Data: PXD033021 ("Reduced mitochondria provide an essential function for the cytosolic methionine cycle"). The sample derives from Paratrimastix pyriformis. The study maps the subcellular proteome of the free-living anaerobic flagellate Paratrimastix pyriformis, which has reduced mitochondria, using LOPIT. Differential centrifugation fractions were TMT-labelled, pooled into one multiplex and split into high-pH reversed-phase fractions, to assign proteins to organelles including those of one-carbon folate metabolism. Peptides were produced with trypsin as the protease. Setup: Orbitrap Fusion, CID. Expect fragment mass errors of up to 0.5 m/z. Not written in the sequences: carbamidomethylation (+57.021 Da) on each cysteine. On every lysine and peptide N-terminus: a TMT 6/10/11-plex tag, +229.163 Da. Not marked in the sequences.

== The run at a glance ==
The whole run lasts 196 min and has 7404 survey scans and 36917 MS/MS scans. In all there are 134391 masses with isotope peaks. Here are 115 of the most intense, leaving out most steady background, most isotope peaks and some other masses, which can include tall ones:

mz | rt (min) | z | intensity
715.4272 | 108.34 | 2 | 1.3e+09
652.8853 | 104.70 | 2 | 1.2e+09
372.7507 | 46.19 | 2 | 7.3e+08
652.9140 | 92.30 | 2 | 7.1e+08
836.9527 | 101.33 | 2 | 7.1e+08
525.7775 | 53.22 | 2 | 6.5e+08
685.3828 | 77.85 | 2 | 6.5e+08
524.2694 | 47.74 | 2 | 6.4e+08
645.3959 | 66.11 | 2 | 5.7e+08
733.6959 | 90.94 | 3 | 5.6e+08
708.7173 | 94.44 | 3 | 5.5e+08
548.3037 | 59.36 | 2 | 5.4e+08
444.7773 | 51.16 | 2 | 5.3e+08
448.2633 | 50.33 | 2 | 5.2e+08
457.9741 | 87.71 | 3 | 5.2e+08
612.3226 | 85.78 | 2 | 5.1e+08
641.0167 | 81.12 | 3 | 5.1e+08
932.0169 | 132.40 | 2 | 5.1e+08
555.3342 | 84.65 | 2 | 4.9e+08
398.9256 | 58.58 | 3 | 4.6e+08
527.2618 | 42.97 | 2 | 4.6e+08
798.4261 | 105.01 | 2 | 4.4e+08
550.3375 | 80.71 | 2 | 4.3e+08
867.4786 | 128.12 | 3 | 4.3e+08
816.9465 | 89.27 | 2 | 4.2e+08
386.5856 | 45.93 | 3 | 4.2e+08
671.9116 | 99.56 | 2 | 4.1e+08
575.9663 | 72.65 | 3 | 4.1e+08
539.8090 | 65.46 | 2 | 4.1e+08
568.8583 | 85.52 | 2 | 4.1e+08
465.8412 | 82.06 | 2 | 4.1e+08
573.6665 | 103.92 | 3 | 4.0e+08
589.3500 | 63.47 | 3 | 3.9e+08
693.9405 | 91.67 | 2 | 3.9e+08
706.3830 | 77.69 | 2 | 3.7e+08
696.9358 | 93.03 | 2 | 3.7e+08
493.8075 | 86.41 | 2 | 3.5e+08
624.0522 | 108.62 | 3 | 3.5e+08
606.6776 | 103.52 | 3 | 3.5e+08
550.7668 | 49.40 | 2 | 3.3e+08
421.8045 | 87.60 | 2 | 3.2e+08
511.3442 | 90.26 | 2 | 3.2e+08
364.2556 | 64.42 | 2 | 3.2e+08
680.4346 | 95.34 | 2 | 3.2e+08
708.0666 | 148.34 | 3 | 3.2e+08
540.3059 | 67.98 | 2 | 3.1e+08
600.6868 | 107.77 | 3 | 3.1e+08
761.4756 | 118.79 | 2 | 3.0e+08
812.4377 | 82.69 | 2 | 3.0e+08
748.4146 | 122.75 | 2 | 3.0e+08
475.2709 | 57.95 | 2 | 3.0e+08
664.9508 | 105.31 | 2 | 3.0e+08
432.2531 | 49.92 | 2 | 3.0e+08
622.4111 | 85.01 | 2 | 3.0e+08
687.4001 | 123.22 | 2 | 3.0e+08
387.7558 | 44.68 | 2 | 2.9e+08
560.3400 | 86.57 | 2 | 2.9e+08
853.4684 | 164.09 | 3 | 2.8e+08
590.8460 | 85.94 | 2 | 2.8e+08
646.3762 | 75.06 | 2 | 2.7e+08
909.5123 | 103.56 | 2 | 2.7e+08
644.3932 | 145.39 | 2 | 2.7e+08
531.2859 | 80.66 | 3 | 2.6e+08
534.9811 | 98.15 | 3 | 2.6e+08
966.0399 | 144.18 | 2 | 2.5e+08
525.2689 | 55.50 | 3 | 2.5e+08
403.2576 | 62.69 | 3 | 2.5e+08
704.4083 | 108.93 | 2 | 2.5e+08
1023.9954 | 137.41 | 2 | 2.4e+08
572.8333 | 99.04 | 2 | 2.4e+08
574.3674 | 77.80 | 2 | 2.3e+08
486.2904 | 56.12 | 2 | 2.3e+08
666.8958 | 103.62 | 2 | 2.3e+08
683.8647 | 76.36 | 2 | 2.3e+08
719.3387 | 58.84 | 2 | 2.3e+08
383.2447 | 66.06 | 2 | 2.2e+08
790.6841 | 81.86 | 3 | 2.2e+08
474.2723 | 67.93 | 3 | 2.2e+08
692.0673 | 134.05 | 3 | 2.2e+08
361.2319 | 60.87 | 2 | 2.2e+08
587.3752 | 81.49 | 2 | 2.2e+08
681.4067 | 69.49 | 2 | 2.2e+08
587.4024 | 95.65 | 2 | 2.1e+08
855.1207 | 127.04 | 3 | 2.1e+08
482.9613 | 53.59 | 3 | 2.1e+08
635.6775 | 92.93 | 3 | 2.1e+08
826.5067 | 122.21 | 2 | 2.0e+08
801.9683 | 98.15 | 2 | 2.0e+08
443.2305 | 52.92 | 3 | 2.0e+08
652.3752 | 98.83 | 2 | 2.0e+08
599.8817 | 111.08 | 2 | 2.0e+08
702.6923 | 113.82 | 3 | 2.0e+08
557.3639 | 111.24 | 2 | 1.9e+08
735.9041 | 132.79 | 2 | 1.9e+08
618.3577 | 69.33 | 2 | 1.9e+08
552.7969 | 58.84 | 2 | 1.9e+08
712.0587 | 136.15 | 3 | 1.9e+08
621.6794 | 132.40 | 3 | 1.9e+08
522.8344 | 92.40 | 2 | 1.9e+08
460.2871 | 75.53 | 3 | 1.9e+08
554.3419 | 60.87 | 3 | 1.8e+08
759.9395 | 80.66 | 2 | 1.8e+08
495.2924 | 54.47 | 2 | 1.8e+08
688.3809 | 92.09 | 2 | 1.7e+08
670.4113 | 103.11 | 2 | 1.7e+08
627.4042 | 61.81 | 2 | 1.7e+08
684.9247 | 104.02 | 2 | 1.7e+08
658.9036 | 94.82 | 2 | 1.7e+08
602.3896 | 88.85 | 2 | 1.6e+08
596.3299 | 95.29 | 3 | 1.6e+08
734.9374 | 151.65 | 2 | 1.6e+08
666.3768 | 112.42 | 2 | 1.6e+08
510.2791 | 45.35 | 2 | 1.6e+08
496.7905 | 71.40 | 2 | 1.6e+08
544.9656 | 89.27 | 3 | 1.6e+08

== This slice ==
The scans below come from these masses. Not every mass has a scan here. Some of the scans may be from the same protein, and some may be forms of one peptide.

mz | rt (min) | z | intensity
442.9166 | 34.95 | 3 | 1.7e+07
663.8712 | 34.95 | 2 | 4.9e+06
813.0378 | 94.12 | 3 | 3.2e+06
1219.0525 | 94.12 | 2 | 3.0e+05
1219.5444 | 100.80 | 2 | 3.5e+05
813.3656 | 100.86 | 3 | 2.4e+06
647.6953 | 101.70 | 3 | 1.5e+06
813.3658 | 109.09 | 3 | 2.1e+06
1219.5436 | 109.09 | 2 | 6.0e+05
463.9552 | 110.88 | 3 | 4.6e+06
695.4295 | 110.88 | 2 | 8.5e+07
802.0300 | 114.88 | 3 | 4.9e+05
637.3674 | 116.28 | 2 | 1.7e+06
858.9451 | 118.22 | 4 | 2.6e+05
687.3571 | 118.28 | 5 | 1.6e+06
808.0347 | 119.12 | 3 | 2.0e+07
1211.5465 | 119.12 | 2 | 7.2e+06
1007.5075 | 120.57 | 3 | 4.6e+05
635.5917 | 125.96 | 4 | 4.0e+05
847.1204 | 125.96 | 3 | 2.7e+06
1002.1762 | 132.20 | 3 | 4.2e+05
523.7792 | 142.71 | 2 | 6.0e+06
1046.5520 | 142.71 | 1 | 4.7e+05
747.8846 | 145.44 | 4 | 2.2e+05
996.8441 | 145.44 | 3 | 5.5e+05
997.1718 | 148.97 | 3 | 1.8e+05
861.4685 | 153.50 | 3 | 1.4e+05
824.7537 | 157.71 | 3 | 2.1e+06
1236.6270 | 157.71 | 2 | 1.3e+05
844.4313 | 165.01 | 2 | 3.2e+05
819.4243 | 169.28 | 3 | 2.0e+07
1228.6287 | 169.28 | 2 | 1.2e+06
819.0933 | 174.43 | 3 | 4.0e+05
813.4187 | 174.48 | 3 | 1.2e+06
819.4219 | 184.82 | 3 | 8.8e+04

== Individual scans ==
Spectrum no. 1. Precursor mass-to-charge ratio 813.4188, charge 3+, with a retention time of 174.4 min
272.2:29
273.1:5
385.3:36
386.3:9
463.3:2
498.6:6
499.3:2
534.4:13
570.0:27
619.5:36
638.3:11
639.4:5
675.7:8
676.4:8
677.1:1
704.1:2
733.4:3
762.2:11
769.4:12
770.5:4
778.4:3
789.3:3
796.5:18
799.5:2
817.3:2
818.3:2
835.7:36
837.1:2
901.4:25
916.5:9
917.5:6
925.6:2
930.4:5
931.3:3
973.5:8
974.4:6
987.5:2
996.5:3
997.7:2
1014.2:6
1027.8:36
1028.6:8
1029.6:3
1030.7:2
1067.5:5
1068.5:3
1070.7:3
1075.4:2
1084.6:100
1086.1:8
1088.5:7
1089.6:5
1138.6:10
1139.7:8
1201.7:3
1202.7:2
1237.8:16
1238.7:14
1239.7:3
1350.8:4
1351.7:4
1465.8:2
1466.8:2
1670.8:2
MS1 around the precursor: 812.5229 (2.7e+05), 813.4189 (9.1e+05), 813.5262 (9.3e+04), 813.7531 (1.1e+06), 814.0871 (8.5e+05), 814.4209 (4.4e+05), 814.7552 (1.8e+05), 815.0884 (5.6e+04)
Explained peaks: 272.2 = y2, 385.3 = y3, 638.3 = y6, 769.4 = y7, 916.5 = y8, 973.5 = y9, 1088.5 = y10, 1201.7 = y11, 778.4 = b4, 996.5 = b6, 1067.5 = b7, 534.4 = b7++, 1138.6 = b8, 570.0 = b8++, 1237.8 = b9, 619.5 = b9++, 1350.8 = b10, 1465.8 = b11, 733.4 = b11++, 762.2 = b12++, 835.7 = b13++, 901.4 = b14++, 1027.8 = b17++, 386.3 = y3 isotope, 639.4 = y6 isotope, 770.5 = y7 isotope, 917.5 = y8 isotope, 974.4 = y9 isotope, 1068.5 = b7 isotope, 1089.6 = y10 isotope, 1139.7 = b8 isotope, 1202.7 = y11 isotope, 1238.7 = b9 isotope, 1466.8 = b11 isotope
Best candidate: YQQEFAAAVLDGFMN(-nh3)GVLPR
Certainty: 0.70
Other contenders: another sequence or form (confidence 0.30)
From: ornithine carbamoyltransferase (PAPYR_676, M4QW99), if the peptide is right

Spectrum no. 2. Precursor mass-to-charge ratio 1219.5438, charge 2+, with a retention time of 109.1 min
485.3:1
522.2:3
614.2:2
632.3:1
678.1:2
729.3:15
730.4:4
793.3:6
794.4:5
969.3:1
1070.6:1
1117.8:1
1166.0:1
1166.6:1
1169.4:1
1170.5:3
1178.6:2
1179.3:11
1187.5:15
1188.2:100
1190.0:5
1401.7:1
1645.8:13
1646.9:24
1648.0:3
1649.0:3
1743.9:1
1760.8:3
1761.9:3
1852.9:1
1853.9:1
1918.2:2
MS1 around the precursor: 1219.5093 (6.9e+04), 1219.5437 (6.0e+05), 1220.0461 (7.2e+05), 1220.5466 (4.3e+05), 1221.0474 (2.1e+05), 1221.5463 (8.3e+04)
Explained peaks: 522.2 = y4, 969.3 = y8, 1645.8 = y15, 1760.8 = y16, 793.3 = b5, 1761.9 = y16 isotope
Best candidate: M(ox)ATEN(deam)GGSFQVTNSMDEAFR
Certainty: 0.90
From: ornithine carbamoyltransferase (PAPYR_676, M4QW99)

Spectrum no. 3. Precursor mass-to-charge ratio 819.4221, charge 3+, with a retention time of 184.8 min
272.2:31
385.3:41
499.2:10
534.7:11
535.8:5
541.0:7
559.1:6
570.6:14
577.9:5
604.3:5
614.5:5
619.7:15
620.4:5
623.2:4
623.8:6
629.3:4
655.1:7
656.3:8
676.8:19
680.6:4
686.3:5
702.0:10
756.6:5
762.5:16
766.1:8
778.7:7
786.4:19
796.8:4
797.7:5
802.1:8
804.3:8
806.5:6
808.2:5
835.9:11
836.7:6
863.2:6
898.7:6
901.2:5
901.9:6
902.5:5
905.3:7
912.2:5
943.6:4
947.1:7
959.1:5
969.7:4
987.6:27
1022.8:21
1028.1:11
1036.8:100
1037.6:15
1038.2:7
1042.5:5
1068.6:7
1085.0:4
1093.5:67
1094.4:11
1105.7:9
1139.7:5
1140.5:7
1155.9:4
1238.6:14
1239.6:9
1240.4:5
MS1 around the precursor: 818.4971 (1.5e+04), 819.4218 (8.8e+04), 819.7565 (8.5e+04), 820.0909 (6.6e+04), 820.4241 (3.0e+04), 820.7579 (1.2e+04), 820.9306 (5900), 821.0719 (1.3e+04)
Explained peaks: 272.2 = y2, 385.3 = y3, 786.4 = y7, 766.1 = y15++, 1068.6 = b7, 1139.7 = b8, 570.6 = b8++, 1238.6 = b9, 676.8 = b10++, 762.5 = b12++, 835.9 = b13++, 1036.8 = b17++, 1093.5 = b18++, 1239.6 = b9 isotope
Best candidate: YQ(deam)QEFAAAVLDGFMNGVLPR
Certainty: 0.45
Other contenders: YQQ(deam)EFAAAVLDGFMNGVLPR (confidence 0.45)
From: ornithine carbamoyltransferase (PAPYR_676, M4QW99)

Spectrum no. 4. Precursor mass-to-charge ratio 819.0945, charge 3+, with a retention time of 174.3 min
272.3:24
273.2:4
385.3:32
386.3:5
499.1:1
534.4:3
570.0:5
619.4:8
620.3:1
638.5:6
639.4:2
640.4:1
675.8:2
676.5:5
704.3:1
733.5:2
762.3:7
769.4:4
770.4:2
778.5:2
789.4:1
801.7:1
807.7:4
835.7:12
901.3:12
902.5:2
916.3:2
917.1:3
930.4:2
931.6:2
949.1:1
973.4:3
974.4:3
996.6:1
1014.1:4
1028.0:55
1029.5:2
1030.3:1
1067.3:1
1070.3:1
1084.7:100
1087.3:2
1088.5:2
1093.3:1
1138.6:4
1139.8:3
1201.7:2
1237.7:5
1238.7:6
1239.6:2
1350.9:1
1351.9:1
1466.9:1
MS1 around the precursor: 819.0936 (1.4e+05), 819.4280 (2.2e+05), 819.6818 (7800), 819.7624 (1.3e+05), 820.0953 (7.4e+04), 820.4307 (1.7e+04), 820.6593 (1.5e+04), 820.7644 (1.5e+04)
Explained peaks: 272.3 = y2, 385.3 = y3, 778.5 = b4, 1138.6 = b8, 1237.7 = b9, 619.4 = b9++, 675.8 = b10++, 835.7 = b13++, 901.3 = b14++, 638.5 = y6-NH3, 769.4 = y7-NH3, 973.4 = y9-NH3, 1088.5 = y10-NH3, 386.3 = y3 isotope, 639.4 = y6-NH3 isotope, 770.4 = y7-NH3 isotope
Best candidate: YQQEFAAAVLDGFMNGVLPR
Certainty: 0.90
From: ornithine carbamoyltransferase (PAPYR_676, M4QW99)

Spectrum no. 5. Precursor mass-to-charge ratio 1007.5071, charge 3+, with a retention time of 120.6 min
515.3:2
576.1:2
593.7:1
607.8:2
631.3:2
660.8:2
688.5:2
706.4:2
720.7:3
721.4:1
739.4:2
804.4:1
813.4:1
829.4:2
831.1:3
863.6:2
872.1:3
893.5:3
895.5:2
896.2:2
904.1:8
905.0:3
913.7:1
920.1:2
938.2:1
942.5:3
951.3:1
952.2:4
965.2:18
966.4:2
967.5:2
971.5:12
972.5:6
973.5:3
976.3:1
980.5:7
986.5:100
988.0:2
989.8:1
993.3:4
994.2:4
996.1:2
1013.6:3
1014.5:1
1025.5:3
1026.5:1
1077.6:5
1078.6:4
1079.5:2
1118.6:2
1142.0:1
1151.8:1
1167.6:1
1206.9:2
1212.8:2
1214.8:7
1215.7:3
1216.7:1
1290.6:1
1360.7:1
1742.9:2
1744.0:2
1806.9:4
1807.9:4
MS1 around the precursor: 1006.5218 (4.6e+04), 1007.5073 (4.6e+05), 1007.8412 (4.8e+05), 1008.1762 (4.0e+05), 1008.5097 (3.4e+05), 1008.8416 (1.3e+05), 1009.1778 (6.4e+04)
Explained peaks: 971.5 = y9, 1118.6 = y10, 1360.7 = y12, 1806.9 = y16, 904.1 = y16++, 893.5 = b6, 1077.6 = b8, 1214.8 = b9, 831.1 = b13++, 952.2 = b15++, 1025.5 = b16++, 1078.6 = b8 isotope, 1215.7 = b9 isotope, 1807.9 = y16 isotope
Best candidate: FGM(ox)NVVLAHPEGYELM(ox)PEVIETAGR
Certainty: 0.90
From: ornithine carbamoyltransferase (PAPYR_676, M4QW99)

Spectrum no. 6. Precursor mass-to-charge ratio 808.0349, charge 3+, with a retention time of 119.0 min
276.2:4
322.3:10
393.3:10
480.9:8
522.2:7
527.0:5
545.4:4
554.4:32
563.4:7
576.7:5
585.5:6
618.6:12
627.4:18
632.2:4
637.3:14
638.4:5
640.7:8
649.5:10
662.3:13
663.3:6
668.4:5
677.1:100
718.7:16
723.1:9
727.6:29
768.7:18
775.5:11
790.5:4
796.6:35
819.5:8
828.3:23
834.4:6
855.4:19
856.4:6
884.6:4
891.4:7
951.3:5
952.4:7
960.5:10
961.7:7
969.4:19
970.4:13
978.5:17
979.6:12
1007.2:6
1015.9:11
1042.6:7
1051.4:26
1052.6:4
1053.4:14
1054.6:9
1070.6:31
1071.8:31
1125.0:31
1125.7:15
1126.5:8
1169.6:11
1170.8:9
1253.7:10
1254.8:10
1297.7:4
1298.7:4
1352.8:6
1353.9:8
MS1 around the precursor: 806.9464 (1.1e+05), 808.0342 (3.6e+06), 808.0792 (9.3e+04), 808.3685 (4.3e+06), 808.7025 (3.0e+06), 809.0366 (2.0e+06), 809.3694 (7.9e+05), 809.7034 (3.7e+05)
Explained peaks: 322.3 = y2, 393.3 = y3, 522.2 = y4, 637.3 = y5, 855.4 = y7, 969.4 = y8, 1070.6 = y9, 1169.6 = y10, 585.5 = y10++, 1297.7 = y11, 649.5 = y11++, 723.1 = y12++, 662.3 = b4, 834.4 = b6, 891.4 = b7, 978.5 = b8, 1125.7 = b9, 1253.7 = b10, 627.4 = b10++, 1352.8 = b11, 677.1 = b11++, 727.6 = b12++, 828.3 = b14++, 1015.9 = b17++, 1051.4 = b18++, 1125.0 = b19++, 952.4 = y8-NH3, 1053.4 = y9-NH3, 960.5 = b8-H2O, 618.6 = b10-H2O++, 775.5 = b13-H2O++, 884.6 = b15-H2O++, 638.4 = y5 isotope, 663.3 = b4 isotope, 856.4 = y7 isotope, 970.4 = y8 isotope, 979.6 = b8 isotope, 1054.6 = y9-NH3 isotope, 1126.5 = b9 isotope, 1170.8 = y10 isotope, 1254.8 = b10 isotope, 1298.7 = y11 isotope
Best candidate: MATEN(deam)GGSFQVTNSMDEAFR
Certainty: 0.90
From: ornithine carbamoyltransferase (PAPYR_676, M4QW99)

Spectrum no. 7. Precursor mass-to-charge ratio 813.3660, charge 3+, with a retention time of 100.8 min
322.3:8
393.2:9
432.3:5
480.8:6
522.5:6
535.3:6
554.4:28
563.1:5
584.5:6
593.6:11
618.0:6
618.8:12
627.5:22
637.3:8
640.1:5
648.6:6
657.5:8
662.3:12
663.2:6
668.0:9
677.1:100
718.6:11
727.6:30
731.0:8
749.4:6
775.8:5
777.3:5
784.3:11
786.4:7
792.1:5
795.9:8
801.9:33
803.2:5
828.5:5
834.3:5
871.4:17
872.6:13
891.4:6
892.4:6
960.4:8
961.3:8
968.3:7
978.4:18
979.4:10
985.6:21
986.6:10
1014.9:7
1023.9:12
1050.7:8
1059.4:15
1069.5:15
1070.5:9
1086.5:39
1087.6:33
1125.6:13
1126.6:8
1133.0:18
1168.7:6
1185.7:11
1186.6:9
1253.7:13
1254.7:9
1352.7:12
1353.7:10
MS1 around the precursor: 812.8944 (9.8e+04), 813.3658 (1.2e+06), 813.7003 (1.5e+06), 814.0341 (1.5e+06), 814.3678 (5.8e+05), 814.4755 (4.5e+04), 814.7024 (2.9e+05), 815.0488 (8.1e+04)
Relative to scan 6, this peptide measures about 15.99 Da heavier. Recurring here: scan 6's b10++, b11, b11++, b12++, y2, y3, y4 and y5. Shifted by that mass, divided by the ion's charge: scan 6's b17++ to 1023.9, b18++ to 1059.4, y7 to 871.4, y8 to 985.6, y9 to 1086.5.
Explained peaks: 322.3 = y2, 393.2 = y3, 522.5 = y4, 637.3 = y5, 784.3 = y6, 871.4 = y7, 985.6 = y8, 1086.5 = y9, 1185.7 = y10, 593.6 = y10++, 657.5 = y11++, 731.0 = y12++, 803.2 = y14++, 432.3 = b2, 662.3 = b4, 777.3 = b5, 834.3 = b6, 891.4 = b7, 978.4 = b8, 1125.6 = b9, 1253.7 = b10, 627.5 = b10++, 1352.7 = b11, 677.1 = b11++, 727.6 = b12++, 1023.9 = b17++, 1059.4 = b18++, 968.3 = y8-NH3, 1069.5 = y9-NH3, 584.5 = y10-H2O++, 960.4 = b8-H2O, 668.0 = b11-H2O++, 718.6 = b12-H2O++, 749.4 = a5, 663.2 = b4 isotope, 979.4 = b8 isotope, 986.6 = y8 isotope, 1070.5 = y9-NH3 isotope, 1087.6 = y9 isotope, 1126.6 = b9 isotope, 1186.6 = y10 isotope, 1254.7 = b10 isotope, 1353.7 = b11 isotope
Best candidate: MATEN(deam)GGSFQVTNSM(ox)DEAFR
Certainty: 0.95
From: ornithine carbamoyltransferase (PAPYR_676, M4QW99)

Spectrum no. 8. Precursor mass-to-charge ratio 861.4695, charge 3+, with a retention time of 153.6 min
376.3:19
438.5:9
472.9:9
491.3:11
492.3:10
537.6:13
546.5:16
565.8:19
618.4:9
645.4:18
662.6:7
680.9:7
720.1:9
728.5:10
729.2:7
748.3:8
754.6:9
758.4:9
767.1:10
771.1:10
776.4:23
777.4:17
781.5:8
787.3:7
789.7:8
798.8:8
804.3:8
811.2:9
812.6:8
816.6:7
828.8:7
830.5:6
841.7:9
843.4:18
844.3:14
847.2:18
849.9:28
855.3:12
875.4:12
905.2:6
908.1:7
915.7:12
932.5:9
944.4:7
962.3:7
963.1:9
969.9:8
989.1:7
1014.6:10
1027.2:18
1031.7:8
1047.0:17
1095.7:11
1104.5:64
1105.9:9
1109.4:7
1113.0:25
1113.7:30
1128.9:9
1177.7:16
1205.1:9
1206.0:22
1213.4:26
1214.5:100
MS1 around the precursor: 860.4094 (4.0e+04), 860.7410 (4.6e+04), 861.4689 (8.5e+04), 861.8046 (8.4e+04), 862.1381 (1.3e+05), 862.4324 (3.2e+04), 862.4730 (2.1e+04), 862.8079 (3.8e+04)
Explained peaks: 376.3 = y1, 491.3 = y2, 932.5 = y6, 1031.7 = y7, 680.9 = y10++, 811.2 = y12++, 1113.0 = y18++, 645.4 = b4, 776.4 = b5, 875.4 = b6, 1109.4 = b8, 662.6 = b10++, 989.1 = b16++, 1104.5 = b18++, 1014.6 = y7-NH3, 758.4 = b5-H2O, 944.4 = b7-H2O, 438.5 = y5++ or b6++
Best candidate: ETANMVSFLTEVVGIRDDK
Certainty: 0.99
From: ornithine carbamoyltransferase (PAPYR_676, M4QW99)

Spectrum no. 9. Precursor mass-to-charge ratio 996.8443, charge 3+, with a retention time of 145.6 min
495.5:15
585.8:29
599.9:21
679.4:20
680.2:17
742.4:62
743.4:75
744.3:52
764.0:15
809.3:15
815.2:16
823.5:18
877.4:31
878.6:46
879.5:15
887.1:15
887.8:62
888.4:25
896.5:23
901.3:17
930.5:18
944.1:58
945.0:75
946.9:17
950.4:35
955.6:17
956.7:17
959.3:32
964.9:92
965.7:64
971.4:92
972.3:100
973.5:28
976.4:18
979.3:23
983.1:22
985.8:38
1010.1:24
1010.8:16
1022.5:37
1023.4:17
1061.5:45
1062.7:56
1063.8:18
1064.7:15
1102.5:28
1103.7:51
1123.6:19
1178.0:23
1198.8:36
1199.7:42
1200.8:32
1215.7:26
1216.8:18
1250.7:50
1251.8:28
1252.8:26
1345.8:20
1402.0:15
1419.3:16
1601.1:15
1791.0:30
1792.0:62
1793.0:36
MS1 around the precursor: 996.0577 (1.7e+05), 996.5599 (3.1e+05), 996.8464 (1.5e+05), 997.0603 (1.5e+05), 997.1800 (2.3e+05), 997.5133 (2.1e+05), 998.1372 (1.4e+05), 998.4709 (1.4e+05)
Explained peaks: 971.4 = y9, 1102.5 = y10, 1215.7 = y11, 1791.0 = y16, 964.9 = y17++, 679.4 = b4, 877.4 = b6, 1061.5 = b8, 1198.8 = b9, 599.9 = b9++, 887.8 = b14++, 944.1 = b15++, 955.6 = y17-H2O++, 878.6 = b14-H2O++, 1216.8 = y11 isotope
Best candidate: FGMNVVLAHPEGYELMPEVIETAGR
Certainty: 0.90
From: ornithine carbamoyltransferase (PAPYR_676, M4QW99)

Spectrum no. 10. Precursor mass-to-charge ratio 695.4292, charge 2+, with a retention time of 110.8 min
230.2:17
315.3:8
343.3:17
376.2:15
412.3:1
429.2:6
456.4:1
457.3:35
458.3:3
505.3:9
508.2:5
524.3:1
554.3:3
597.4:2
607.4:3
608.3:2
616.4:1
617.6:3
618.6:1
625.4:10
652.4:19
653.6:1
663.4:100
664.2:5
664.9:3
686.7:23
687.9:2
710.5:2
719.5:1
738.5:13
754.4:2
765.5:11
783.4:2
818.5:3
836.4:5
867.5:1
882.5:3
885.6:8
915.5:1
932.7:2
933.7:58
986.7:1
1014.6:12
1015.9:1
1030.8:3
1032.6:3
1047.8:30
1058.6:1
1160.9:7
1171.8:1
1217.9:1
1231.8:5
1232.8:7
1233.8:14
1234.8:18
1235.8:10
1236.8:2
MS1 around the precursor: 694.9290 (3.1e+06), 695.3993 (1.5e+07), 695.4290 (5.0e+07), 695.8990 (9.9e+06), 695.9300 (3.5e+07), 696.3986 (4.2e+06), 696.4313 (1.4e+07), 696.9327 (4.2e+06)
Explained peaks: 376.2 = y1, 505.3 = y2, 652.4 = y3, 765.5 = y4, 836.4 = y5, 933.7 = y6, 1047.8 = y7, 343.3 = b1, 457.3 = b2, 554.3 = b3, 625.4 = b4, 738.5 = b5, 885.6 = b6, 1014.6 = b7, 818.5 = y5-H2O, 1030.8 = y7-NH3, 607.4 = b4-H2O, 867.5 = b6-H2O, 315.3 = a1, 429.2 = a2, 597.4 = a4, 710.5 = a5, 686.7 = precursor-H2O++, 458.3 = b2 isotope
Best candidate: LNPALFEK
Certainty: 0.99
From: ornithine carbamoyltransferase (PAPYR_676, M4QW99)

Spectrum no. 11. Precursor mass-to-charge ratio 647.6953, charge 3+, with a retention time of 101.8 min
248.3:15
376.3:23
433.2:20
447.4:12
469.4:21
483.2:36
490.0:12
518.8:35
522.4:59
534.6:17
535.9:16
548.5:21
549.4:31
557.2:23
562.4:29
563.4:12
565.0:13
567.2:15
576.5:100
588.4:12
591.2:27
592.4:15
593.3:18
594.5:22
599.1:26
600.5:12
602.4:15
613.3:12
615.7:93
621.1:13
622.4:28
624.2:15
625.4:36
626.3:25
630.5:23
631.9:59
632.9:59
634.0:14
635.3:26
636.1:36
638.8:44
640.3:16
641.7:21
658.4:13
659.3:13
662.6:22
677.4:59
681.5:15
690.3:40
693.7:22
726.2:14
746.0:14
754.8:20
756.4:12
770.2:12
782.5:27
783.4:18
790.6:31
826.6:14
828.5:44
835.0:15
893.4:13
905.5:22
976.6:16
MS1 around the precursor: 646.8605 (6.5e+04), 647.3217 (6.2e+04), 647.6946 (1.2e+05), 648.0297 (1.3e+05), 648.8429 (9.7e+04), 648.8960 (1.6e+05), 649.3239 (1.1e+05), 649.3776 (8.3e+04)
Explained peaks: 376.3 = y1, 433.2 = y2, 562.4 = y3, 677.4 = y4, 790.6 = y5, 905.5 = y6, 976.6 = y7, 557.2 = y8++, 756.4 = y12++, 828.5 = b6, 483.2 = b7++, 518.8 = b8++, 576.5 = b9++, 632.9 = b10++, 690.3 = b11++, 681.5 = b11-H2O++, 746.0 = b12-H2O++, 641.7 = precursor-H2O+++, 563.4 = y3 isotope
Best candidate: SLLGLDHADLDEGK
Certainty: 0.99
From: ornithine carbamoyltransferase (PAPYR_676, M4QW99)

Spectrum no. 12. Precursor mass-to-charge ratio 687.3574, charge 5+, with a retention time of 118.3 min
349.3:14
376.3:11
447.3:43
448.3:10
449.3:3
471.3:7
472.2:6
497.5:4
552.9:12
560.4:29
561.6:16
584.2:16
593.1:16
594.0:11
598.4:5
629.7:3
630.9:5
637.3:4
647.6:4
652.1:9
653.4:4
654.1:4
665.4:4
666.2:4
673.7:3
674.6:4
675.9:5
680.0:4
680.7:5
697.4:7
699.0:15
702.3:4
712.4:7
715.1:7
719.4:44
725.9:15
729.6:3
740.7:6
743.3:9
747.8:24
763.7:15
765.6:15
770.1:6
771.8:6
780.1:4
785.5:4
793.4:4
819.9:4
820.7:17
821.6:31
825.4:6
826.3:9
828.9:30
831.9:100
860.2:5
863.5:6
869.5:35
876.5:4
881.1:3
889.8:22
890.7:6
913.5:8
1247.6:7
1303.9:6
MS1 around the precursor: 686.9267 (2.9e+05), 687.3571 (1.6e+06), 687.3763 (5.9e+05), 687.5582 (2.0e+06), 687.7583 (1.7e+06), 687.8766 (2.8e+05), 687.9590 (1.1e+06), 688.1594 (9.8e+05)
Explained peaks: 376.3 = y1, 447.3 = y2, 560.4 = y3, 697.4 = y4, 349.3 = y4++, 665.4 = y10++, 780.1 = y12++, 828.9 = y13++, 552.9 = y13+++, 497.5 = b7++, 561.6 = b8++, 699.0 = b10++, 725.9 = b17+++, 831.9 = b20+++, 869.5 = b21+++, 763.7 = b11++ or b18-H2O+++, 889.8 = b13++ or y21+++, 448.3 = y2 isotope
Best candidate: RPALVNLQCDEDHPTQAMADLMHLAK
Certainty: 0.99
From: ornithine carbamoyltransferase (PAPYR_676, M4QW99)

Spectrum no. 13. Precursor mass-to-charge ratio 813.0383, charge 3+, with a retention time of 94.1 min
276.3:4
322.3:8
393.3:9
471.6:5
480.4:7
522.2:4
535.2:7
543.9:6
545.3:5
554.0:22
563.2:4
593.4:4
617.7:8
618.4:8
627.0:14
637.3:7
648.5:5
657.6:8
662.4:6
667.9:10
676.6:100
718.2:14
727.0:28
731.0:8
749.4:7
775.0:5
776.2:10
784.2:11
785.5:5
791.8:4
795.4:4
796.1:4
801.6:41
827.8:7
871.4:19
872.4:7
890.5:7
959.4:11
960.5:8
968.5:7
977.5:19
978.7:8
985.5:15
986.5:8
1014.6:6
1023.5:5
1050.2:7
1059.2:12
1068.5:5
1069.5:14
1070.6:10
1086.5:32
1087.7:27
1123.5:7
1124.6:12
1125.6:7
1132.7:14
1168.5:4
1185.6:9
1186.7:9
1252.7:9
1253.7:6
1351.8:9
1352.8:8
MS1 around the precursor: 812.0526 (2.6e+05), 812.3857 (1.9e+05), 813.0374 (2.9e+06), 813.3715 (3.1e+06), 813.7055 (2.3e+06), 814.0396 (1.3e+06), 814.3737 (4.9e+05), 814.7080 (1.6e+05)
Compared with scan 7, the neutral mass is about 0.98 Da lighter. Recurring here: scan 7's y5, y7, y8, y9, y10, y10++, y11++ and y12++.
Explained peaks: 322.3 = y2, 393.3 = y3, 637.3 = y5, 871.4 = y7, 985.5 = y8, 1086.5 = y9, 543.9 = y9++, 1185.6 = y10, 593.4 = y10++, 657.6 = y11++, 731.0 = y12++, 662.4 = b4, 890.5 = b7, 977.5 = b8, 1124.6 = b9, 1252.7 = b10, 627.0 = b10++, 1351.8 = b11, 676.6 = b11++, 727.0 = b12++, 784.2 = b13++, 1068.5 = y9-H2O, 1069.5 = y9-NH3, 1168.5 = y10-NH3, 978.7 = b8 isotope, 986.5 = y8 isotope, 1070.6 = y9-NH3 isotope, 1087.7 = y9 isotope, 1125.6 = b9 isotope, 1186.7 = y10 isotope, 1253.7 = b10 isotope, 1352.8 = b11 isotope
Best candidate: MATENGGSFQVTNSM(ox)DEAFR
Certainty: 0.99
From: ornithine carbamoyltransferase (PAPYR_676, M4QW99)

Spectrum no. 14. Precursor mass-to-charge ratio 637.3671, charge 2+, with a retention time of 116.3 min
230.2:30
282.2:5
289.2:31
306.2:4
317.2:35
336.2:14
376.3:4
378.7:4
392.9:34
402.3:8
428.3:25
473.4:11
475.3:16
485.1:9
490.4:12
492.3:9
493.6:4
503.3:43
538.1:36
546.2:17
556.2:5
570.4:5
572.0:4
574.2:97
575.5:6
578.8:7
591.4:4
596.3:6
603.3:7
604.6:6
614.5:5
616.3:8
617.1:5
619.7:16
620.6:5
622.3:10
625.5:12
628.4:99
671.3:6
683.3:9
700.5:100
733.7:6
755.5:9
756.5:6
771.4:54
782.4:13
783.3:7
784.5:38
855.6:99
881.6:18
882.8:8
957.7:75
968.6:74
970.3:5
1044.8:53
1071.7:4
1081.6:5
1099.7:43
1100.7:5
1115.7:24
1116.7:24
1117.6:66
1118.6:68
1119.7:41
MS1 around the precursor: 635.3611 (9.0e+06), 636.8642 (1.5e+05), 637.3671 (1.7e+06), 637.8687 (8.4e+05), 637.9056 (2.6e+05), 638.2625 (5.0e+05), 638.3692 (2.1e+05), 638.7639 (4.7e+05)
Explained peaks: 306.2 = y2, 490.4 = y4, 603.3 = y5, 700.5 = y6, 771.4 = y7, 957.7 = y8, 317.2 = b1, 503.3 = b2, 574.2 = b3, 671.3 = b4, 784.5 = b5, 855.6 = b6, 968.6 = b7, 1099.7 = b8, 402.3 = y3-NH3, 556.2 = b3-H2O, 1081.6 = b8-H2O, 289.2 = a1, 475.3 = a2, 546.2 = a3, 1071.7 = a8, 628.4 = precursor-H2O++, 1100.7 = b8 isotope
Best candidate: SWAPIAIMR
Certainty: 0.99
From: ornithine carbamoyltransferase (PAPYR_676, M4QW99)

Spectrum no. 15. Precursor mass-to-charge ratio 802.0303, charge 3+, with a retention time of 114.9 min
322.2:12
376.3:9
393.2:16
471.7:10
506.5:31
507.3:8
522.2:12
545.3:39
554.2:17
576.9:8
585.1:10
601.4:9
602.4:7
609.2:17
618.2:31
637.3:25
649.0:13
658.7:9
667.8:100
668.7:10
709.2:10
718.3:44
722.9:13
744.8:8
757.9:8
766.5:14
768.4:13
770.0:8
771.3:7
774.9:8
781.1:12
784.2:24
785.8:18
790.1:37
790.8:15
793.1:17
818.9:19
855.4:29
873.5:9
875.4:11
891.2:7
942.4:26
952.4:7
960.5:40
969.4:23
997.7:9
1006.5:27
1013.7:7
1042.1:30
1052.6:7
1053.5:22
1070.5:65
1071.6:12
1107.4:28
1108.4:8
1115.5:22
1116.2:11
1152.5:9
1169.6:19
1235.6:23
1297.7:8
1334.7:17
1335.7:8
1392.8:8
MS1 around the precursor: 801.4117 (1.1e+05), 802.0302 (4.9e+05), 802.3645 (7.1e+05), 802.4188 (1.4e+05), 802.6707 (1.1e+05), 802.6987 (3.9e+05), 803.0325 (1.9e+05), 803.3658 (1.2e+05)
Compared with scan 6, the neutral mass is about 18.01 Da lighter. Shared peaks include that scan's y4, y5, y7, y8, y9, y10, y11 and y12++. Shifted by that mass, divided by the ion's charge: scan 6's b7 to 873.5, b8 to 960.5, b10 to 1235.6, b10++ to 618.2, b11 to 1334.7.
Explained peaks: 322.2 = y2, 393.2 = y3, 522.2 = y4, 637.3 = y5, 768.4 = y6, 855.4 = y7, 969.4 = y8, 1070.5 = y9, 1169.6 = y10, 1297.7 = y11, 722.9 = y12++, 873.5 = b7, 960.5 = b8, 1235.6 = b10, 618.2 = b10++, 1334.7 = b11, 667.8 = b11++, 718.3 = b12++, 818.9 = b14++, 1006.5 = b17++, 1042.1 = b18++, 1115.5 = b19++, 376.3 = y3-NH3, 952.4 = y8-NH3, 1052.6 = y9-H2O, 1053.5 = y9-NH3, 1013.7 = y19-H2O++, 997.7 = b17-H2O++, 766.5 = y13++ or b13-H2O++, 942.4 = b8-H2O or b16++, 1071.6 = y9 isotope, 1335.7 = b11 isotope
Best candidate: MATEN(-nh3)GGSFQVTNSMDEAFR
Certainty: 0.65
Other contenders: another sequence or form (confidence 0.35)
From: ornithine carbamoyltransferase (PAPYR_676, M4QW99), if the peptide is right

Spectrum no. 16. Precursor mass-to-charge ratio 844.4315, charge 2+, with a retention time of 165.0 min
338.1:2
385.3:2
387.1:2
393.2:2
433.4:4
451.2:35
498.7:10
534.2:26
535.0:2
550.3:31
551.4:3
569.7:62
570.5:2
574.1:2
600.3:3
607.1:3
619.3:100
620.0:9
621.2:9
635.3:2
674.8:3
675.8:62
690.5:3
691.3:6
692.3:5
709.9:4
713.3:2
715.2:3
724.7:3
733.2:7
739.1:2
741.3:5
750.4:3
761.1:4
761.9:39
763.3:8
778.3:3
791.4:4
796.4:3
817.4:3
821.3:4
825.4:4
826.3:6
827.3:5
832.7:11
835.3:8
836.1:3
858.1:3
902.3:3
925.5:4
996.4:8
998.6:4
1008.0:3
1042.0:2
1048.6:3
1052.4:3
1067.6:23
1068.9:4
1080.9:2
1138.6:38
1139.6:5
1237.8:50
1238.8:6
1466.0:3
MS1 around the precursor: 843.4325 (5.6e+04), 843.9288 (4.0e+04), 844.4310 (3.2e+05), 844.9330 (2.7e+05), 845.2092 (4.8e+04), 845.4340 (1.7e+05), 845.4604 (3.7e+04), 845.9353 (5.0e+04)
Relative to scan 4, the neutral mass is about 767.41 Da lighter. Shared peaks include scan 4's b4, b8 and b9.
Explained peaks: 338.1 = y3, 451.2 = y4, 550.3 = y5, 621.2 = y6, 763.3 = y8, 393.2 = b1, 778.3 = b4, 925.5 = b5, 996.4 = b6, 1067.6 = b7, 1138.6 = b8, 1237.8 = b9, 750.4 = a4, 835.3 = precursor-H2O++, 551.4 = y5 isotope, 1139.6 = b8 isotope, 1238.8 = b9 isotope
Best candidate: YQQEFAAAVLDGF
Certainty: 0.99
From: ornithine carbamoyltransferase (PAPYR_676, M4QW99)

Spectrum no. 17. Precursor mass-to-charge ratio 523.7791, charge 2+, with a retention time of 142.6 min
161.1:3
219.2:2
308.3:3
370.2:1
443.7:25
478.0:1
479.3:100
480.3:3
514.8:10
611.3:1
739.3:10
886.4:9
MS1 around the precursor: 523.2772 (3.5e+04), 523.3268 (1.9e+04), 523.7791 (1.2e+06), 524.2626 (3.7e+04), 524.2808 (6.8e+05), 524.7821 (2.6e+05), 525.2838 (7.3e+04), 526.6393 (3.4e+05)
Explained peaks: 161.1 = y2, 308.3 = y3, 611.3 = b3, 739.3 = b4, 886.4 = b5, 514.8 = precursor-H2O++
Best candidate: FSFQFAA
Certainty: 0.99
From: ornithine carbamoyltransferase (PAPYR_676, M4QW99)

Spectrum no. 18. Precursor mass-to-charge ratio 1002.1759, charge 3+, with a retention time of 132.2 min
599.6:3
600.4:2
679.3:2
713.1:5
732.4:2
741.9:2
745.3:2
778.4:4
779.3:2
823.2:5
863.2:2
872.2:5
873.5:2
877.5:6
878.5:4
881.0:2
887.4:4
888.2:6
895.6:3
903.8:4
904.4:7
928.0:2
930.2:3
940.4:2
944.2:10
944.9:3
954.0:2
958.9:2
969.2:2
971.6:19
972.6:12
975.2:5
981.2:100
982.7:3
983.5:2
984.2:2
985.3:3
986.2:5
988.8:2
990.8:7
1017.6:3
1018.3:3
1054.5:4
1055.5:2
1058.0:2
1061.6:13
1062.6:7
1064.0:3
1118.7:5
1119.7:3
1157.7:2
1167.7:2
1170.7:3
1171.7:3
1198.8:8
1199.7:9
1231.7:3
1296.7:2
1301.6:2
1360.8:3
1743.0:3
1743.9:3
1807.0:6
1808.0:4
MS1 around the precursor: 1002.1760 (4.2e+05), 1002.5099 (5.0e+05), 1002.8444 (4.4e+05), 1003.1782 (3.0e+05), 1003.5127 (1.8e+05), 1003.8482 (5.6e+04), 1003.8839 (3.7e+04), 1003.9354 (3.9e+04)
Against scan 5, the neutral mass is about 15.99 Da lighter. Recurring here: that scan's y9, y10, y12 and y16. Shifted by that mass, divided by the ion's charge: scan 5's b6 to 877.5, b8 to 1061.6, b9 to 1198.8, b13++ to 823.2, b15++ to 944.2.
Explained peaks: 971.6 = y9, 1118.7 = y10, 1231.7 = y11, 1360.8 = y12, 1807.0 = y16, 679.3 = b4, 778.4 = b5, 877.5 = b6, 1061.6 = b8, 1198.8 = b9, 713.1 = b11++, 823.2 = b13++, 944.2 = b15++, 1017.6 = b16++, 779.3 = b5 isotope, 878.5 = b6 isotope, 1062.6 = b8 isotope, 1119.7 = y10 isotope, 1808.0 = y16 isotope
Best candidate: FGMNVVLAHPEGYELM(ox)PEVIETAGR
Certainty: 0.99
From: ornithine carbamoyltransferase (PAPYR_676, M4QW99)

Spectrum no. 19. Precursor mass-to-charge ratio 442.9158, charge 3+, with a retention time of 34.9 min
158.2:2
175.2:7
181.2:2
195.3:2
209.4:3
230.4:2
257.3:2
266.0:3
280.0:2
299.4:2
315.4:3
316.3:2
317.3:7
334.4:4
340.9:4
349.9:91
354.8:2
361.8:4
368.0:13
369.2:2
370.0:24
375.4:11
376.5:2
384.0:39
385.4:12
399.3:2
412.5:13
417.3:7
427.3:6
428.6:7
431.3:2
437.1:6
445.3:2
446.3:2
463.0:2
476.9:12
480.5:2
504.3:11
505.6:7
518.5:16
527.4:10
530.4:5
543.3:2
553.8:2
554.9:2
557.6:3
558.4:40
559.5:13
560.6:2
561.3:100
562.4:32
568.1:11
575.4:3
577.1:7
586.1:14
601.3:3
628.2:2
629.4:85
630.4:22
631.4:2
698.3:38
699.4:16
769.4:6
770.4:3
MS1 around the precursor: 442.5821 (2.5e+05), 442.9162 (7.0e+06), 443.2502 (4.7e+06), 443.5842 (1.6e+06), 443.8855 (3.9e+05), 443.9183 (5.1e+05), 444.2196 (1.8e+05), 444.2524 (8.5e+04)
Explained peaks: 175.2 = y1, 375.4 = y3, 504.3 = y4, 561.3 = y5, 698.3 = y6, 349.9 = y6++, 769.4 = y7, 385.4 = y7++, 317.3 = b1, 558.4 = b3, 629.4 = b4, 384.0 = b5++, 412.5 = b6++, 476.9 = b7++, 527.4 = b8++, 577.1 = b9++, 427.3 = b2-H2O, 518.5 = b8-H2O++, 568.1 = b9-H2O++, 417.3 = a2, 530.4 = a3, 376.5 = y3 isotope, 559.5 = b3 isotope, 562.4 = y5 isotope, 630.4 = b4 isotope, 699.4 = y6 isotope, 770.4 = y7 isotope
Best candidate: SQIAHGETVR
Certainty: 0.99
From: ornithine carbamoyltransferase (PAPYR_676, M4QW99)

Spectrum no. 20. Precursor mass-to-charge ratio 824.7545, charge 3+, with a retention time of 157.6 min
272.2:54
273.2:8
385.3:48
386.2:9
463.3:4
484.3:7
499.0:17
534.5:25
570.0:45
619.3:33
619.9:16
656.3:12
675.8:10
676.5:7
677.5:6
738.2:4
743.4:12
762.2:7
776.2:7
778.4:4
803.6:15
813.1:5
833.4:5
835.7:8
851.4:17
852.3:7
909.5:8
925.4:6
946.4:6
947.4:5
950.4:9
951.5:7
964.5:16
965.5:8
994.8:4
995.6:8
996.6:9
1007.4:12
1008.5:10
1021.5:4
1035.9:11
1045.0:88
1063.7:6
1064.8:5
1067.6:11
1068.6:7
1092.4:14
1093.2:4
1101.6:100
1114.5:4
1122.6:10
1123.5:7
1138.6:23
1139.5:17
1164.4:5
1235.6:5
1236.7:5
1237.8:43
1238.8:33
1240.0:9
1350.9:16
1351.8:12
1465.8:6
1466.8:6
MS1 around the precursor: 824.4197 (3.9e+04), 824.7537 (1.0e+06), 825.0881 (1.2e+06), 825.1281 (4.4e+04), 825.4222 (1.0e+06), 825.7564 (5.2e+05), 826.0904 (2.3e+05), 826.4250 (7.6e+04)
Relative to scan 4, this peptide measures about 16.98 Da heavier. Recurring here: that scan's b4, b8, b9, b9++, b10++, b13++, y2 and y3.
Explained peaks: 272.2 = y2, 385.3 = y3, 484.3 = y4, 656.3 = y6, 803.6 = y7, 950.4 = y8, 1007.4 = y9, 1122.6 = y10, 1235.6 = y11, 778.4 = b4, 925.4 = b5, 996.6 = b6, 499.0 = b6++, 1067.6 = b7, 534.5 = b7++, 1138.6 = b8, 570.0 = b8++, 1237.8 = b9, 619.3 = b9++, 1350.9 = b10, 675.8 = b10++, 1465.8 = b11, 762.2 = b12++, 835.7 = b13++, 1092.4 = b18-H2O++, 386.2 = y3 isotope, 951.5 = y8 isotope, 1008.5 = y9 isotope, 1068.6 = b7 isotope, 1123.5 = y10 isotope, 1139.5 = b8 isotope, 1238.8 = b9 isotope, 1351.8 = b10 isotope, 1466.8 = b11 isotope
Best candidate: YQQEFAAAVLDGFM(ox)N(deam)GVLPR
Certainty: 0.90
From: ornithine carbamoyltransferase (PAPYR_676, M4QW99)

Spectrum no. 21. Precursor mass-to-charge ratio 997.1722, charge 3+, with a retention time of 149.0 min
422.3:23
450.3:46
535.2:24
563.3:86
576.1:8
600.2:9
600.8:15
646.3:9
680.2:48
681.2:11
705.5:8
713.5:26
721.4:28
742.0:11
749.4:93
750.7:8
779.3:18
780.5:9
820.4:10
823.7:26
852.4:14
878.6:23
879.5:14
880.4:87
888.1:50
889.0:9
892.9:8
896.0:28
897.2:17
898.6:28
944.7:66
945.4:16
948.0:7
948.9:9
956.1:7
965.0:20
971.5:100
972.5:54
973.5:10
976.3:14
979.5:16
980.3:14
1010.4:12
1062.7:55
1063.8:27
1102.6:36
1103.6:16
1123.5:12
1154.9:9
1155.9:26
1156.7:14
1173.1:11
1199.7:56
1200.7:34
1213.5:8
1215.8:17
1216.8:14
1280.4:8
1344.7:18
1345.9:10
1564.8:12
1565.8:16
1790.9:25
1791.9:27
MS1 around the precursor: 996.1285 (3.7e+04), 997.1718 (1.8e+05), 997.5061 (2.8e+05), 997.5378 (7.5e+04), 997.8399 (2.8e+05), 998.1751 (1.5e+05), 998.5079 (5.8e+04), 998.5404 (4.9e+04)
Relative to scan 9, the neutral mass is about 0.98 Da heavier. Shared peaks include that scan's b14++, y9, y10, y11 and y16.
Explained peaks: 646.3 = y6, 971.5 = y9, 1102.6 = y10, 1215.8 = y11, 1344.7 = y12, 1564.8 = y14, 1790.9 = y16, 896.0 = y16++, 1155.9 = y21++, 1213.5 = y22++, 779.3 = b5, 878.6 = b6, 1062.7 = b8, 1199.7 = b9, 713.5 = b11++, 742.0 = b12++, 823.7 = b13++, 888.1 = b14++, 944.7 = b15++, 1010.4 = b16++, 1123.5 = b18++, 780.5 = b5 isotope, 879.5 = b6 isotope, 972.5 = y9 isotope, 1063.8 = b8 isotope, 1103.6 = y10 isotope, 1200.7 = b9 isotope, 1216.8 = y11 isotope, 1345.9 = y12 isotope, 1791.9 = y16 isotope
Best candidate: FGMN(deam)VVLAHPEGYELMPEVIETAGR
Certainty: 0.95
From: ornithine carbamoyltransferase (PAPYR_676, M4QW99)

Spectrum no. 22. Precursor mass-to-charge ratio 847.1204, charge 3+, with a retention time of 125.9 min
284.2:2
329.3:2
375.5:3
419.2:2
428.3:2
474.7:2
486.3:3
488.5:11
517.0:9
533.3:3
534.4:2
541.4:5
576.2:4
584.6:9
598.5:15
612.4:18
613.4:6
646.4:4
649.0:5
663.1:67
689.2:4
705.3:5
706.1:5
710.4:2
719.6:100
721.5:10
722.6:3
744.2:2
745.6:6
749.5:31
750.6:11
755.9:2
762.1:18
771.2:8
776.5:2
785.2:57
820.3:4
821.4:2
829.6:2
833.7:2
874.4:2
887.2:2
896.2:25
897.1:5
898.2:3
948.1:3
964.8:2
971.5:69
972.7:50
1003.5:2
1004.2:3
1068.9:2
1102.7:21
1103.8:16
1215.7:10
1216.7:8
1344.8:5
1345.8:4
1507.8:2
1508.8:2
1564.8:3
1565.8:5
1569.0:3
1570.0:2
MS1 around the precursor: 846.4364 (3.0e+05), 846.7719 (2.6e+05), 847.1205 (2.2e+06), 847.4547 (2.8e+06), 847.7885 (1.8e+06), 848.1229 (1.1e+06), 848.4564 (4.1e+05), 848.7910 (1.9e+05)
Against scan 9, this peptide measures about 449.17 Da lighter. Recurring here: that scan's y9, y10 and y11. Moved by the same mass, divided by the ion's charge: scan 9's b6 to 428.3 (b2 here), b8 to 612.4 (b4 here), b9 to 749.5 (b5 here), b9++ to 375.5 (b5++ here), b14++ to 663.1 (b10++ here).
Explained peaks: 533.3 = y5, 646.4 = y6, 745.6 = y7, 874.4 = y8, 971.5 = y9, 486.3 = y9++, 1102.7 = y10, 1215.7 = y11, 1344.8 = y12, 1507.8 = y13, 1564.8 = y14, 896.2 = y16++, 329.3 = b1, 428.3 = b2, 541.4 = b3, 612.4 = b4, 749.5 = b5, 375.5 = b5++, 488.5 = b7++, 517.0 = b8++, 598.5 = b9++, 663.1 = b10++, 719.6 = b11++, 1569.0 = b12, 785.2 = b12++, 1004.2 = b16++, 887.2 = y16-H2O++, 584.6 = a4, 721.5 = a5, 613.4 = b4 isotope, 750.6 = b5 isotope, 972.7 = y9 isotope, 1103.8 = y10 isotope, 1216.7 = y11 isotope, 1345.8 = y12 isotope, 1508.8 = y13 isotope, 1570.0 = b12 isotope
Best candidate: VVLAHPEGYELMPEVIETAGR
Certainty: 0.99
From: ornithine carbamoyltransferase (PAPYR_676, M4QW99)

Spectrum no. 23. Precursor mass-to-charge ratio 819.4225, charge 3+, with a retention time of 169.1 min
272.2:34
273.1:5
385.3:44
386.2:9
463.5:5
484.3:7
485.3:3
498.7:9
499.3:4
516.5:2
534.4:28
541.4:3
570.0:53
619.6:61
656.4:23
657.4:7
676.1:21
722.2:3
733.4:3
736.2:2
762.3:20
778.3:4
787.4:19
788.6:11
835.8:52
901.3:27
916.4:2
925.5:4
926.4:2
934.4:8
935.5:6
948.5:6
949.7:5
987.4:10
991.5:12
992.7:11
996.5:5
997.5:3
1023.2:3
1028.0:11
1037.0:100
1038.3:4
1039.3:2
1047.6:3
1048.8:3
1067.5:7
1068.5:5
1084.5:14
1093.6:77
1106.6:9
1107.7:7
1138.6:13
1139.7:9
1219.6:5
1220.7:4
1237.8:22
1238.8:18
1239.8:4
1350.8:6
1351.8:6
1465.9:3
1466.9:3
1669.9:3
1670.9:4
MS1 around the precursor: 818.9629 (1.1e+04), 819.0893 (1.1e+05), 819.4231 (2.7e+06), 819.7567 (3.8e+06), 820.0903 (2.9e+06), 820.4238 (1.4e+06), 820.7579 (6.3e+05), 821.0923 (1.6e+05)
Against scan 4, this peptide measures about 0.98 Da heavier. The peaks in common include scan 4's b8, b9, b9++, b10++, b13++, b14++, y2 and y3.
Explained peaks: 272.2 = y2, 385.3 = y3, 484.3 = y4, 541.4 = y5, 656.4 = y6, 787.4 = y7, 934.4 = y8, 991.5 = y9, 1106.6 = y10, 778.3 = b4, 925.5 = b5, 996.5 = b6, 1067.5 = b7, 534.4 = b7++, 1138.6 = b8, 570.0 = b8++, 1237.8 = b9, 619.6 = b9++, 1350.8 = b10, 676.1 = b10++, 1465.9 = b11, 733.4 = b11++, 762.3 = b12++, 1669.9 = b13, 835.8 = b13++, 901.3 = b14++, 987.4 = b16++, 1037.0 = b17++, 916.4 = y8-H2O, 1084.5 = b18-H2O++ or b18-NH3++, 386.2 = y3 isotope, 485.3 = y4 isotope, 657.4 = y6 isotope, 926.4 = b5 isotope, 935.5 = y8 isotope, 997.5 = b6 isotope, 1068.5 = b7 isotope, 1107.7 = y10 isotope, 1139.7 = b8 isotope, 1238.8 = b9 isotope, 1351.8 = b10 isotope, 1466.9 = b11 isotope
Best candidate: YQQEFAAAVLDGFMN(deam)GVLPR
Certainty: 0.98
From: ornithine carbamoyltransferase (PAPYR_676, M4QW99)

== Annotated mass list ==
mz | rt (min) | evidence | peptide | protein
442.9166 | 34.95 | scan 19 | SQIAHGETVR | ornithine carbamoyltransferase (M4QW99)
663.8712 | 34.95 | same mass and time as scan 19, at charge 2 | SQIAHGETVR | ornithine carbamoyltransferase (M4QW99)
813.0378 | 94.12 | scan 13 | MATENGGSFQVTNSM(ox)DEAFR | ornithine carbamoyltransferase (M4QW99)
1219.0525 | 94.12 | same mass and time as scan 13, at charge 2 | MATENGGSFQVTNSM(ox)DEAFR | ornithine carbamoyltransferase (M4QW99)
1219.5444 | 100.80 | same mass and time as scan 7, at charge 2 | MATEN(deam)GGSFQVTNSM(ox)DEAFR | ornithine carbamoyltransferase (M4QW99)
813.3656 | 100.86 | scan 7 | MATEN(deam)GGSFQVTNSM(ox)DEAFR | ornithine carbamoyltransferase (M4QW99)
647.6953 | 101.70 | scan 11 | SLLGLDHADLDEGK | ornithine carbamoyltransferase (M4QW99)
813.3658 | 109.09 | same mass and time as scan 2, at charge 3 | M(ox)ATEN(deam)GGSFQVTNSMDEAFR | ornithine carbamoyltransferase (M4QW99)
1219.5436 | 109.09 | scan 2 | M(ox)ATEN(deam)GGSFQVTNSMDEAFR | ornithine carbamoyltransferase (M4QW99)
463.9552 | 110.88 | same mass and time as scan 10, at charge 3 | LNPALFEK | ornithine carbamoyltransferase (M4QW99)
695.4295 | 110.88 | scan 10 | LNPALFEK | ornithine carbamoyltransferase (M4QW99)
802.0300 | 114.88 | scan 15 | MATEN(-nh3)GGSFQVTNSMDEAFR (uncertain) | ornithine carbamoyltransferase (M4QW99), if the peptide is right
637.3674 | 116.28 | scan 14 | SWAPIAIMR | ornithine carbamoyltransferase (M4QW99)
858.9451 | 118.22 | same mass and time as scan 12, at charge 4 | RPALVNLQCDEDHPTQAMADLMHLAK | ornithine carbamoyltransferase (M4QW99)
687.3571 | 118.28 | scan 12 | RPALVNLQCDEDHPTQAMADLMHLAK | ornithine carbamoyltransferase (M4QW99)
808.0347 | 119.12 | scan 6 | MATEN(deam)GGSFQVTNSMDEAFR | ornithine carbamoyltransferase (M4QW99)
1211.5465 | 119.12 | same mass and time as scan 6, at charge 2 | MATEN(deam)GGSFQVTNSMDEAFR | ornithine carbamoyltransferase (M4QW99)
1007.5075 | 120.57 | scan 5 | FGM(ox)NVVLAHPEGYELM(ox)PEVIETAGR | ornithine carbamoyltransferase (M4QW99)
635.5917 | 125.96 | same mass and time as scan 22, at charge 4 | VVLAHPEGYELMPEVIETAGR | ornithine carbamoyltransferase (M4QW99)
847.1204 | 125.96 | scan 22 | VVLAHPEGYELMPEVIETAGR | ornithine carbamoyltransferase (M4QW99)
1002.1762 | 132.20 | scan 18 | FGMNVVLAHPEGYELM(ox)PEVIETAGR | ornithine carbamoyltransferase (M4QW99)
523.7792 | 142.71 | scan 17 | FSFQFAA | ornithine carbamoyltransferase (M4QW99)
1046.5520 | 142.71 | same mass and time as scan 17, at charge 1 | FSFQFAA | ornithine carbamoyltransferase (M4QW99)
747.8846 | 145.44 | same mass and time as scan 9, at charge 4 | FGMNVVLAHPEGYELMPEVIETAGR | ornithine carbamoyltransferase (M4QW99)
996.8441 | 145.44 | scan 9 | FGMNVVLAHPEGYELMPEVIETAGR | ornithine carbamoyltransferase (M4QW99)
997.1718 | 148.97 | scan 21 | FGMN(deam)VVLAHPEGYELMPEVIETAGR | ornithine carbamoyltransferase (M4QW99)
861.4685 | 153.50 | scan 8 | ETANMVSFLTEVVGIRDDK | ornithine carbamoyltransferase (M4QW99)
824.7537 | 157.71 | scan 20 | YQQEFAAAVLDGFM(ox)N(deam)GVLPR | ornithine carbamoyltransferase (M4QW99)
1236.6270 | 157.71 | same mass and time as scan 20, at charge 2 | YQQEFAAAVLDGFM(ox)N(deam)GVLPR | ornithine carbamoyltransferase (M4QW99)
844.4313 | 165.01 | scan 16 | YQQEFAAAVLDGF | ornithine carbamoyltransferase (M4QW99)
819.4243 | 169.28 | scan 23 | YQQEFAAAVLDGFMN(deam)GVLPR | ornithine carbamoyltransferase (M4QW99)
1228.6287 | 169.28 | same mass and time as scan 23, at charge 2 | YQQEFAAAVLDGFMN(deam)GVLPR | ornithine carbamoyltransferase (M4QW99)
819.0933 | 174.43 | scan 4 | YQQEFAAAVLDGFMNGVLPR | ornithine carbamoyltransferase (M4QW99)
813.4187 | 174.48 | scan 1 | YQQEFAAAVLDGFMN(-nh3)GVLPR (uncertain) | ornithine carbamoyltransferase (M4QW99), if the peptide is right
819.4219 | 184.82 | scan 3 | YQ(deam)QEFAAAVLDGFMNGVLPR (site uncertain) | ornithine carbamoyltransferase (M4QW99)

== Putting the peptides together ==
- Scans 2, 3, 4, 5, 6, 7, 8, 9, 10, 11, 12, 13, 14, 16, 17, 18, 19, 20, 21, 22 and 23: 12 peptides of ornithine carbamoyltransferase (PAPYR_676, M4QW99). These scans cover residues 30-37, 91-140, 148-193, 233-277 and 286-294 of its 412 residues. Scans 1 and 15 may belong here too.